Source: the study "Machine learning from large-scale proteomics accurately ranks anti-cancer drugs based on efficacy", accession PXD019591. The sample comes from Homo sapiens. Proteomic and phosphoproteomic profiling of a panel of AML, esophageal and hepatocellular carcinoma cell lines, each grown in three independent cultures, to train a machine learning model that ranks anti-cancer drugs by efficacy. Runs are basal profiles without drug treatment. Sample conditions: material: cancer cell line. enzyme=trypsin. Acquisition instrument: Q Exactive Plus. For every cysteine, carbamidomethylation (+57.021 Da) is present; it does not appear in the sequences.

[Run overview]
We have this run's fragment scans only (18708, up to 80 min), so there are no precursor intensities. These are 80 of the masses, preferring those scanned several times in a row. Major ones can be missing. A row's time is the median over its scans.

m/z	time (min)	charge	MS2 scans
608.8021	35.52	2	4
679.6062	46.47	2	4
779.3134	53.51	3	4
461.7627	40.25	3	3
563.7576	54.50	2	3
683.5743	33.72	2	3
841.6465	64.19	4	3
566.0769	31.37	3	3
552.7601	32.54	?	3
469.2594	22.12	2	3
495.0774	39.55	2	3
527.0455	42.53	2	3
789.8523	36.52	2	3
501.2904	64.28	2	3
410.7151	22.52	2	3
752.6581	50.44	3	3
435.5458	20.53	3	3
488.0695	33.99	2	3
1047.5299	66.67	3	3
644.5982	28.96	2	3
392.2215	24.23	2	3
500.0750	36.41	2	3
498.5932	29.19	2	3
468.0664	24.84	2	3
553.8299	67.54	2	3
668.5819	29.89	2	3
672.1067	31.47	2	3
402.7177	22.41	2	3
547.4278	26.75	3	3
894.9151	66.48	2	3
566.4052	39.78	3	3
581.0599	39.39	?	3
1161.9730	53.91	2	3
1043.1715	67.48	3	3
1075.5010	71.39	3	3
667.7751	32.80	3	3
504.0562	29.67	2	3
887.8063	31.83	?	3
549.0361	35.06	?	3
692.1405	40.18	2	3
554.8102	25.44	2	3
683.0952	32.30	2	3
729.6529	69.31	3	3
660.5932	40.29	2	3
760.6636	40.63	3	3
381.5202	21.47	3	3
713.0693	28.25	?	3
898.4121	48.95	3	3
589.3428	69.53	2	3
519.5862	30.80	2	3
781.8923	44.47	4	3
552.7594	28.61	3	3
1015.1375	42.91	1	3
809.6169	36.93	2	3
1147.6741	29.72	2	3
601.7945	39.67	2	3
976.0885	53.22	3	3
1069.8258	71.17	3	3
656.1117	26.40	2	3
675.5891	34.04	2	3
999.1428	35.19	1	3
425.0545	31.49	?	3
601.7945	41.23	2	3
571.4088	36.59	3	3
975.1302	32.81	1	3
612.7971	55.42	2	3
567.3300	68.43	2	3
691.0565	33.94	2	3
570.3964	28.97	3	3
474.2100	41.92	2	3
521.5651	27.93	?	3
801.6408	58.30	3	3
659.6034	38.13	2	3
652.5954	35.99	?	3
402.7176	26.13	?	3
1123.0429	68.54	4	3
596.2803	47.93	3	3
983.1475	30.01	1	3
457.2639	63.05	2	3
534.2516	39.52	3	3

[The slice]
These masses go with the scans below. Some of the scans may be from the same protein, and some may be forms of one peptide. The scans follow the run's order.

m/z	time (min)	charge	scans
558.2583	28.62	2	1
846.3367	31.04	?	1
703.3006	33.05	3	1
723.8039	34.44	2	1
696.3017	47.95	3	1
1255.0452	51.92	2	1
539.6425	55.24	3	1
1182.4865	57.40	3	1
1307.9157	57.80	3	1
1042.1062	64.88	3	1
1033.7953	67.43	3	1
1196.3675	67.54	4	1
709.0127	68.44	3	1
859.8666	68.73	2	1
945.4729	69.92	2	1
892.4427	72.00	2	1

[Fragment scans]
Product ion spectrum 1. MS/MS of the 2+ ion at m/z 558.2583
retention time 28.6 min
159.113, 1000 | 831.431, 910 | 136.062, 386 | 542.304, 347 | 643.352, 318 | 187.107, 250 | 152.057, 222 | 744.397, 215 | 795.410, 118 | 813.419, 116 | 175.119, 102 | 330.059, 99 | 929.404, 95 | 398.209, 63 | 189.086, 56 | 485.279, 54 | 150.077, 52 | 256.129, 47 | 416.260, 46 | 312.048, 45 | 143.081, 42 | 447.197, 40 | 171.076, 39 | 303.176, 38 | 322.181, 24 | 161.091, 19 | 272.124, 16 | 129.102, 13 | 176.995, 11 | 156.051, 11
Peak assignments:
mz,ion
175.119,y1
303.176,y2
416.260,y3
929.404,y8
187.107,b2
485.279,y4-H3PO4
542.304,y5-H3PO4
643.352,y6-H3PO4
322.181,y6-H3PO4^2+
744.397,y7-H3PO4
831.431,y8-H3PO4
256.129,b3-H2O
159.113,a2
161.091,internal-ST-CO
171.076,internal-ST-H2O
189.086,internal-ST
Peptide matches:
#1 SVSTTGS[Phospho]LQR | almost certain, 98%
From: CLIP-associating protein 1 (CLASP1, Q7Z460)

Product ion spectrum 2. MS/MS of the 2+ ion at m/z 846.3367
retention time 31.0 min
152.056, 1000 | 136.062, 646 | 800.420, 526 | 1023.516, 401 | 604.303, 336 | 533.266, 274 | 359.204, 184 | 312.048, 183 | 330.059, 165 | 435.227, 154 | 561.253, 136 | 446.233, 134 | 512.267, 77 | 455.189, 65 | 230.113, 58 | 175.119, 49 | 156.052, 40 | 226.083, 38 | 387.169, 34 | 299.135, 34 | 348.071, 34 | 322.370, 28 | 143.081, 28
Peak assignments:
mz,ion
175.119,y1
359.204,y3
446.233,y4
533.266,y5
604.303,y6
800.420,y8
561.253,y11^2+
143.081,b2
230.113,b3
435.227,y9-H3PO4^2+
1023.516,y11-H3PO4
512.267,y11-H3PO4^2+
299.135,b4-H2O
Peptide matches:
#1 AASSSS[Phospho]PGS[Phospho]PVASSPSR | about even, 60%
#2 AASS[Phospho]SSPGS[Phospho]PVASSPSR | less likely, 20%
#3 AASSS[Phospho]SPGS[Phospho]PVASSPSR | less likely, 15%
These differ only in where the modification sits.
From: Isoform 2 of Golgi-specific brefeldin A-resistance guanine nucleotide exchange factor 1 (GBF1, Q92538-2) (or a close relative)

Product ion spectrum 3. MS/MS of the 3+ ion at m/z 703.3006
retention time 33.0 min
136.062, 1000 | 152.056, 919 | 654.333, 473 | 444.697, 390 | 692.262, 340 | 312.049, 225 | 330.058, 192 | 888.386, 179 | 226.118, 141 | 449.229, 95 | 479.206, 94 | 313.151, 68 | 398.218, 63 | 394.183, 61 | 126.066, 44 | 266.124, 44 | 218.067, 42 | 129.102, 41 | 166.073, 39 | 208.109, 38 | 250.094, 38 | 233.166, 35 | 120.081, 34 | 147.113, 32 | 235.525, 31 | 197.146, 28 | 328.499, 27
Peak assignments:
mz,ion
147.113,y1
449.229,y5
692.262,y6
888.386,y8
444.697,y8^2+
398.218,b3
654.333,b5
129.102,y1-H2O
479.206,y9-H3PO4^2+
233.166,a2
313.151,internal-PQS
394.183,internal-HQQ
120.081,imm(F)
Peptide matches:
#1 FIHQQPQSSS[Phospho]PVY[Phospho]GSSAK | more likely than not, 70%
#2 FIHQQPQS[Phospho]SSPVY[Phospho]GSSAK | less likely, 10%
#3 FIHQQPQSS[Phospho]SPVY[Phospho]GSSAK | less likely, 5%
These differ only in where the modification sits.
From: Paxillin (PXN, P49023)

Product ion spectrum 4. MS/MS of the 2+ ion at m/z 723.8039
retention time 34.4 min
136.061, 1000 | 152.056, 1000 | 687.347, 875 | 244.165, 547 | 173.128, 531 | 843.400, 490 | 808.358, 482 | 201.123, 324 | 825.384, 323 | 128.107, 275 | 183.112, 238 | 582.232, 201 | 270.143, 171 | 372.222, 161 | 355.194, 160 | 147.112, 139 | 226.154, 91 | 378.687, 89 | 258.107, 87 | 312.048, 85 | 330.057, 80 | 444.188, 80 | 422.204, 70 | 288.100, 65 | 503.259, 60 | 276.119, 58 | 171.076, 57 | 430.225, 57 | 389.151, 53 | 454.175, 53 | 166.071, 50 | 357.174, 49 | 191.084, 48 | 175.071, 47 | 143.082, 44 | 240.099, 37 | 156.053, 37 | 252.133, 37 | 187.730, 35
Peak assignments:
mz,ion
147.112,y1
244.165,y2
372.222,y3
503.259,y4
687.347,y6
201.123,b2
226.154,y2-H2O
355.194,y3-NH3
378.687,y7-H3PO4^2+
843.400,y8-H3PO4
422.204,y8-H3PO4^2+
183.112,b2-H2O
270.143,b3-H2O
357.174,b4-H2O
173.128,a2
175.071,internal-SS
258.107,internal-TSS-H2O
276.119,internal-TSS
444.188,internal-PSMQ
Peptide matches:
#1 VTSSMSS[Phospho]PSMQPK | highly likely, 95%
#2 VTSSMS[Phospho]SPSMQPK | less likely, 5%
These differ only in where the modification sits.
From: Liprin-alpha-1 (PPFIA1, Q13136)

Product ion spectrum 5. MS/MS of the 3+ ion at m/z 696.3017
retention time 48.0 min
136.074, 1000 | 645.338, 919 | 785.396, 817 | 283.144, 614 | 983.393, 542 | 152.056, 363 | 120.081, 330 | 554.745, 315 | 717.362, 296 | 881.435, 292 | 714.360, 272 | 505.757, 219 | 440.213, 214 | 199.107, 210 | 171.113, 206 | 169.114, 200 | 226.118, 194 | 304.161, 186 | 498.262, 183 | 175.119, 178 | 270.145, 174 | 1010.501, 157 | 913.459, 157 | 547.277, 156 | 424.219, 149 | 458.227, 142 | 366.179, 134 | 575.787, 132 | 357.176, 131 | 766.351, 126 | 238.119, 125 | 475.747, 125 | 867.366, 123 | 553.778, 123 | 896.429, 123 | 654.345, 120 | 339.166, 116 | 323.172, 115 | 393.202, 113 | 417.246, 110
Peak assignments:
mz,ion
175.119,y1
304.161,y2
417.246,y3
645.338,y5
323.172,y5^2+
554.745,y9^2+
199.107,b2
270.145,b3
357.176,b4
458.227,b5
654.345,b7
714.360,y6-H3PO4
785.396,y7-H3PO4
393.202,y7-H3PO4^2+
913.459,y8-H3PO4
1010.501,y9-H3PO4
505.757,y9-H3PO4^2+
766.351,y14-H3PO4^2+
339.166,b4-H2O
440.213,b5-H2O
881.435,b10-H3PO4
171.113,a2
226.118,internal-PQ
Peptide matches:
#1 TPASTPVS[Phospho]GTPQAS[Phospho]PMIER | more likely than not, 75%
#2 TPASTPVSGT[Phospho]PQAS[Phospho]PMIER | less likely, 20%
These differ only in where the modification sits.
From: BAR/IMD domain-containing adapter protein 2-like 1 (BAIAP2L1, Q9UHR4)

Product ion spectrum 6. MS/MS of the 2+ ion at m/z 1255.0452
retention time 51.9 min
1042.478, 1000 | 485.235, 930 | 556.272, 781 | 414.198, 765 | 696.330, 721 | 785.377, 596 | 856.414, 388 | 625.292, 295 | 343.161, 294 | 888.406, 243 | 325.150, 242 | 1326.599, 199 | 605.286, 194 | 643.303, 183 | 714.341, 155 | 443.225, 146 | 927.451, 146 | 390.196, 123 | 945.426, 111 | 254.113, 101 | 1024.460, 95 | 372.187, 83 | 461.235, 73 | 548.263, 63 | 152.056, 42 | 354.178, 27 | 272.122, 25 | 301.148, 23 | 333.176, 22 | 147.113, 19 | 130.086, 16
Peak assignments:
mz,ion
147.113,y1
333.176,y3
390.196,y4
461.235,y5
548.263,y6
605.286,y7
888.406,y10
945.426,y11
1042.478,y12
272.122,b3
343.161,b4
414.198,b5
485.235,b6
556.272,b7
643.303,b8
714.341,b9
785.377,b10
856.414,b11
927.451,b12
130.086,y1-NH3
372.187,y4-H2O
443.225,y5-H2O
1024.460,y12-H2O
1326.599,y16-H3PO4
254.113,b3-H2O
325.150,b4-H2O
625.292,b8-H2O
696.330,b9-H2O
301.148,internal-ASAA
Peptide matches:
#1 [Acetyl]-AASAAAASAAAASAASGS[Phospho]PGPGEGSAGGEK | more likely than not, 75%
#2 [Acetyl]-AASAAAASAAAASAAS[Phospho]GSPGPGEGSAGGEK | less likely, 20%
These differ only in where the modification sits.
From: Transcription intermediary factor 1-beta (TRIM28, Q13263)

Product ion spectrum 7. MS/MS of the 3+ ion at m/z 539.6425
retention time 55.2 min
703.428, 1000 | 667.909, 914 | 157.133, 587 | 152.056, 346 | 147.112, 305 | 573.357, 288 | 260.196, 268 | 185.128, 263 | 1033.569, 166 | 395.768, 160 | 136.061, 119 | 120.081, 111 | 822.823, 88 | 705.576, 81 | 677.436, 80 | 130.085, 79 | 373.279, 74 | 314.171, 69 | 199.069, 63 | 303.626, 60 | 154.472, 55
Peak assignments:
mz,ion
147.112,y1
260.196,y2
373.279,y3
573.357,y5
185.128,b2
130.085,y1-NH3
667.909,y12-H3PO4^2+
703.428,y13-H3PO4^2+
157.133,a2
314.171,internal-AEI
Peptide matches:
#1 LAVRPLS[Phospho]VQAEILK | highly likely, 90%
From: Tyrosine-protein phosphatase non-receptor type 13 (PTPN13, Q12923)

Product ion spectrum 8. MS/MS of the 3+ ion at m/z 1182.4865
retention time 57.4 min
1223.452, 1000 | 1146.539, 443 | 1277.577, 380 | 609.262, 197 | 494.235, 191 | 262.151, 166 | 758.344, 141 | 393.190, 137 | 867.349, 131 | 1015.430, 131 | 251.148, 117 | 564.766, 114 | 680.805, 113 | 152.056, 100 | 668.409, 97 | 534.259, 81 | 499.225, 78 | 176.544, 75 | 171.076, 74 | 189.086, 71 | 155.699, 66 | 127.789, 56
Peak assignments:
mz,ion
262.151,y2
393.190,y3
494.235,y4
609.262,y5
867.349,y7
251.148,b2
758.344,b7
1146.539,b11
1277.577,b12
1223.452,y11-H3PO4
564.766,b11-H2O^2+
680.805,b13-H2O^2+
171.076,internal-ST-H2O
189.086,internal-ST
Peptide matches:
#1 HLAGYESSSTLMTSELESTSLGDS[Phospho]DEEDTMSR | more likely than not, 80%
From: Segment polarity protein dishevelled homolog DVL-2 (DVL2, O14641), if the peptide is right

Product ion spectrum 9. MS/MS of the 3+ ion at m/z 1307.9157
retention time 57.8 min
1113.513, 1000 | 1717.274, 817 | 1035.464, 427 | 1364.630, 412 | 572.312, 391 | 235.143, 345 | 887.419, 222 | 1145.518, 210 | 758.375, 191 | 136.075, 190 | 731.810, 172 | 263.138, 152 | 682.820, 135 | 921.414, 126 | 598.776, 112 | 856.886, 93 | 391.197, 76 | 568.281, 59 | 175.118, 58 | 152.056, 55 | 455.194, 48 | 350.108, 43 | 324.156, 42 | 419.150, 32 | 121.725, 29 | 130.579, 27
Peak assignments:
mz,ion
175.118,y1
572.312,y5
758.375,y7
887.419,y8
1113.513,y10
731.810,y13^2+
263.138,b2
391.197,b3
598.776,y11-H3PO4^2+
1364.630,y13-H3PO4
682.820,y13-H3PO4^2+
1717.274,y31-H3PO4^2+
235.143,a2
324.156,internal-PPE
350.108,internal-PAT[Phospho]
455.194,internal-PPEM
568.281,internal-PPEMI
136.075,imm(Y)
Peptide matches:
#1 YVQPPEMIGPMRPEQFSDEVEPAT[Phospho]PEEGEPATQR | highly likely, 90%
From: G antigen 12G (GAGE12G, P0CL81) (or a close relative)

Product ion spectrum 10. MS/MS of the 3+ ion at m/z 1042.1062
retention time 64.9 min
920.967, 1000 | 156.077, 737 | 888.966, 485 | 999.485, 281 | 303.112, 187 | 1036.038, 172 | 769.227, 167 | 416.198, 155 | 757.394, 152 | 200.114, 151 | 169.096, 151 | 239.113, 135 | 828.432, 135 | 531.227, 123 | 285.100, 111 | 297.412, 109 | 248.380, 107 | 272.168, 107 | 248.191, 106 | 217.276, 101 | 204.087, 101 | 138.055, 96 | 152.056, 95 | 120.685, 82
Peak assignments:
mz,ion
156.077,y1
303.112,y2
416.198,y3
531.227,y4
757.394,y6
920.967,y16^2+
239.113,y2-CH4SO
285.100,y2-H2O
888.966,y16-CH4SO^2+
169.096,internal-PA
Peptide matches:
#1 GGQS[Phospho]DDDEDEGVPASYHTVSLQLLDLM[Oxidation]H | about even, 55%
From: Isoform 2 of Golgi-specific brefeldin A-resistance guanine nucleotide exchange factor 1 (GBF1, Q92538-2), if the peptide is right

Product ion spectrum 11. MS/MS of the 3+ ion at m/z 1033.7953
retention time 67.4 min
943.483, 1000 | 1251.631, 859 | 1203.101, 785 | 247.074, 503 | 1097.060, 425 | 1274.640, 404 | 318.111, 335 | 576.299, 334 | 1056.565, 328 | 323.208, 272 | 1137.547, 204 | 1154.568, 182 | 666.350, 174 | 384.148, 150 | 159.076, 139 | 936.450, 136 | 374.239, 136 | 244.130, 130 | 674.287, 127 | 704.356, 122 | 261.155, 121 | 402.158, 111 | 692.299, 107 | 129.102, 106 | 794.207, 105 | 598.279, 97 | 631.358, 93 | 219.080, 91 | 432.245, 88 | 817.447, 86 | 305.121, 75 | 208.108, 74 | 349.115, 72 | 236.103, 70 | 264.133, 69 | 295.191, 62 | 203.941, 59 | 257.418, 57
Peak assignments:
mz,ion
261.155,y2
374.239,y3
576.299,y5
704.356,y6
817.447,y7
159.076,b2
129.102,y1-H2O
244.130,y2-NH3
943.483,y9-H3PO4
1056.565,y10-H3PO4
1274.640,y12-H3PO4
1137.547,y21-H2O^2+
1203.101,y24-H3PO4^2+
1251.631,y25-H3PO4^2+
402.158,b5-H3PO4
219.080,internal-SM
323.208,internal-PPK
598.279,internal-PGSQLD
Peptide matches:
#1 TGSSS[Phospho]PPGGPPKPGSQLDSMLGS[Phospho]LQSDLNK | about even, 55%
#2 TGS[Phospho]SSPPGGPPKPGSQLDSMLGS[Phospho]LQSDLNK | less likely, 20%
#3 TGSS[Phospho]SPPGGPPKPGSQLDSMLGS[Phospho]LQSDLNK | less likely, 10%
These differ only in where the modification sits.
From: Paxillin (PXN, P49023)

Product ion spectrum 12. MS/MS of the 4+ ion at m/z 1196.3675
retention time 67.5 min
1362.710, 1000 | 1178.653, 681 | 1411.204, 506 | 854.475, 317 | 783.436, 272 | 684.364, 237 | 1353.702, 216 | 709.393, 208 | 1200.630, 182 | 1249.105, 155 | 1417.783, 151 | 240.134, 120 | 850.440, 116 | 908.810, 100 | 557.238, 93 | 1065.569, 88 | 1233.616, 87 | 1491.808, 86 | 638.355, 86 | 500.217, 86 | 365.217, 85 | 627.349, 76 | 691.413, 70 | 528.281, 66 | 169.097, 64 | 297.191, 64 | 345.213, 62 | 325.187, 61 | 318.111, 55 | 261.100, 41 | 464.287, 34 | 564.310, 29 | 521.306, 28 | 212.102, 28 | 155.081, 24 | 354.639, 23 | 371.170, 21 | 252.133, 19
Peak assignments: none made
Peptide matches: no peptide assigned

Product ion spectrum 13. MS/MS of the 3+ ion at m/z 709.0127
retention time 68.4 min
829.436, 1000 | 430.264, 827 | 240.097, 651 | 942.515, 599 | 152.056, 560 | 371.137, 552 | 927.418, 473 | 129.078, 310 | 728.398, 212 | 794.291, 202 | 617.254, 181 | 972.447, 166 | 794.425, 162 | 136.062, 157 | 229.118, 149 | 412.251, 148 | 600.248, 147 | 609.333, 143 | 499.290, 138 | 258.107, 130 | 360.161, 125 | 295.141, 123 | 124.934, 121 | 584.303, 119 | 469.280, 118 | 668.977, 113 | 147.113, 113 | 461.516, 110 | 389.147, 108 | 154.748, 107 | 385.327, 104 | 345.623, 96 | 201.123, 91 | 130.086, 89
Peak assignments:
mz,ion
147.113,y1
430.264,y4
927.418,y8
258.107,b2
389.147,b3
617.254,b5
972.447,b8
130.086,y1-NH3
412.251,y4-H2O
499.290,y5-H3PO4
728.398,y7-H3PO4
829.436,y8-H3PO4
942.515,y9-H3PO4
240.097,b2-H2O
371.137,b3-H2O
201.123,internal-ID-CO
229.118,internal-ID
Peptide matches:
#1 EQMIDLQNLLTTQS[Phospho]PSVK | highly likely, 95%
From: U3 small nucleolar RNA-associated protein 14 homolog A (UTP14A, Q9BVJ6)

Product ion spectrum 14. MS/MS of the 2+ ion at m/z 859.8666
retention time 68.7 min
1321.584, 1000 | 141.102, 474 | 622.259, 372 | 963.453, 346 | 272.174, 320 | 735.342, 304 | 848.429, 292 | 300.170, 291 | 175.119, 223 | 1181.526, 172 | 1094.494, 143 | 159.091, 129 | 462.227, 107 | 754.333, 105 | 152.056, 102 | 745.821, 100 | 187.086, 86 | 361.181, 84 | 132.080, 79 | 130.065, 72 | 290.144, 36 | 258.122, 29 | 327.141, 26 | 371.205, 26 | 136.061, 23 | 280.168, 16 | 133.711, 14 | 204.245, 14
Peak assignments:
mz,ion
175.119,y1
290.144,y2
361.181,y3
462.227,y4
622.259,y5
735.342,y6
848.429,y7
963.453,y8
1094.494,y9
1181.526,y10
300.170,b2
371.205,b3
1321.584,y12-H3PO4
754.333,y13-H3PO4^2+
272.174,a2
258.122,internal-WA
159.091,imm(W)
Peptide matches:
#1 IWAS[Phospho]SMDLLCTADR | almost certain, 98%
From: Tyrosine-protein phosphatase non-receptor type 13 (PTPN13, Q12923)

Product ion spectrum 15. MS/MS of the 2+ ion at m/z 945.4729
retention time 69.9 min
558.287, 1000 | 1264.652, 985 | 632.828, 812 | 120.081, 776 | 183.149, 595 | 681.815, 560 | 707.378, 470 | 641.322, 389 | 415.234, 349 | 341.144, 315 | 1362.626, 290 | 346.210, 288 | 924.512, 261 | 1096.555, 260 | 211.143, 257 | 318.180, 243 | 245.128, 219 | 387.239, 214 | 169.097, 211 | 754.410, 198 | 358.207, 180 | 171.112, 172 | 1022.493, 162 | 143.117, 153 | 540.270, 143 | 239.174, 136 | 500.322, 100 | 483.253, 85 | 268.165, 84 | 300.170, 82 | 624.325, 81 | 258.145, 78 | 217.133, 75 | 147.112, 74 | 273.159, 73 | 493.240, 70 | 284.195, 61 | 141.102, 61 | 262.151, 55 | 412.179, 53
Peak assignments:
mz,ion
147.112,y1
346.210,y3
558.287,y5
1022.493,y9
1362.626,y13
681.815,y13^2+
171.112,b2
318.180,b3
415.234,b4
258.145,y2-NH3
540.270,y5-H2O
641.322,y6-H3PO4
754.410,y7-H3PO4
924.512,y9-H3PO4
1096.555,y11-H3PO4
1264.652,y13-H3PO4
632.828,y13-H3PO4^2+
300.170,b3-H2O
143.117,a2
387.239,a4
141.102,internal-PA-CO
169.097,internal-PA
183.149,internal-PL-CO
211.143,internal-PL
217.133,internal-FP-CO
245.128,internal-FP
284.195,internal-GLL
341.144,internal-PAGD
412.179,internal-PDAQ
120.081,imm(F)
Peptide matches:
#1 GIFPLPAGDGLLT[Phospho]PDAQK | almost certain, 99%
From: C-Jun-amino-terminal kinase-interacting protein 4 (SPAG9, O60271)

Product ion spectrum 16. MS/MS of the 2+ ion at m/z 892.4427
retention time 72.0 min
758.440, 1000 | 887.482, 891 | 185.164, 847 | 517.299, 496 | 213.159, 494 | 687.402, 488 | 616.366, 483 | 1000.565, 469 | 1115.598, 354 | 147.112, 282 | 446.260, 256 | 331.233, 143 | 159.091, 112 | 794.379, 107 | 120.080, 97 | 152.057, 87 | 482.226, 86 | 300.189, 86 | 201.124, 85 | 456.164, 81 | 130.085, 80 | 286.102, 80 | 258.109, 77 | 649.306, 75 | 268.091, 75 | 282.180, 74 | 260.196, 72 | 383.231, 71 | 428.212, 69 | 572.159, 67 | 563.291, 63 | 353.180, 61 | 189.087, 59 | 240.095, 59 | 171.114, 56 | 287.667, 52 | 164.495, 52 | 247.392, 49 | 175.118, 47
Peak assignments:
mz,ion
147.112,y1
260.196,y2
331.233,y3
446.260,y4
517.299,y5
616.366,y6
687.402,y7
758.440,y8
887.482,y9
1000.565,y10
1115.598,y11
213.159,b2
300.189,b3
130.085,y1-NH3
282.180,b3-H2O
383.231,b4-H2O
185.164,a2
171.114,internal-AV
189.087,internal-ST
201.124,internal-LS
258.109,internal-ADA
Peptide matches:
#1 VLSTS[Phospho]TDLEAAVADALK | about even, 40%
#2 VLST[Phospho]STDLEAAVADALK | less likely, 30%
#3 VLS[Phospho]TSTDLEAAVADALK | less likely, 20%
These differ only in where the modification sits.
From: CLIP-associating protein 1 (CLASP1, Q7Z460)

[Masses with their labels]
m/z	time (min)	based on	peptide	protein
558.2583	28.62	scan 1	SVSTTGS[Phospho]LQR	CLASP1
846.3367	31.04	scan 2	AASSSS[Phospho]PGS[Phospho]PVASSPSR (site uncertain)	GBF1 (or a close relative)
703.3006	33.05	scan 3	FIHQQPQSSS[Phospho]PVY[Phospho]GSSAK (site uncertain)	PXN
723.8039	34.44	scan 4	VTSSMSS[Phospho]PSMQPK (site uncertain)	PPFIA1
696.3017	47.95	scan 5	TPASTPVS[Phospho]GTPQAS[Phospho]PMIER (site uncertain)	BAIAP2L1
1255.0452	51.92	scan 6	[Acetyl]-AASAAAASAAAASAASGS[Phospho]PGPGEGSAGGEK (site uncertain)	TRIM28
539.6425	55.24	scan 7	LAVRPLS[Phospho]VQAEILK	PTPN13
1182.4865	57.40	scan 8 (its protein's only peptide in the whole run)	HLAGYESSSTLMTSELESTSLGDS[Phospho]DEEDTMSR (uncertain)	DVL2, if the peptide is right (rests on one peptide)
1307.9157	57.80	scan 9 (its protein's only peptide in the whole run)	YVQPPEMIGPMRPEQFSDEVEPAT[Phospho]PEEGEPATQR	GAGE12G (or a close relative) (rests on one peptide)
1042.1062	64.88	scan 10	GGQS[Phospho]DDDEDEGVPASYHTVSLQLLDLM[Oxidation]H (uncertain)	GBF1, if the peptide is right
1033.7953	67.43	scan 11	TGSSS[Phospho]PPGGPPKPGSQLDSMLGS[Phospho]LQSDLNK (site uncertain)	PXN
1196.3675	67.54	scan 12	not assigned	-
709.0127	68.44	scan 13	EQMIDLQNLLTTQS[Phospho]PSVK	UTP14A
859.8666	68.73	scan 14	IWAS[Phospho]SMDLLCTADR	PTPN13
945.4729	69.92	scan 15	GIFPLPAGDGLLT[Phospho]PDAQK	SPAG9
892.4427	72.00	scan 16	VLSTS[Phospho]TDLEAAVADALK (site uncertain)	CLASP1

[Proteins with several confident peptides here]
- Scans 1 and 16: 2 peptides of CLIP-associating protein 1 (CLASP1, Q7Z460). These scans cover residues 588-597 and 793-809 of its 1538 residues.
- Scans 3 and 11: 2 peptides of Paxillin (PXN, P49023). These scans cover residues 76-93 and 318-347 of its 591 residues.
- Scans 7 and 14: 2 peptides of Tyrosine-protein phosphatase non-receptor type 13 (PTPN13, Q12923). These scans cover residues 298-311 and 920-933 of its 2485 residues.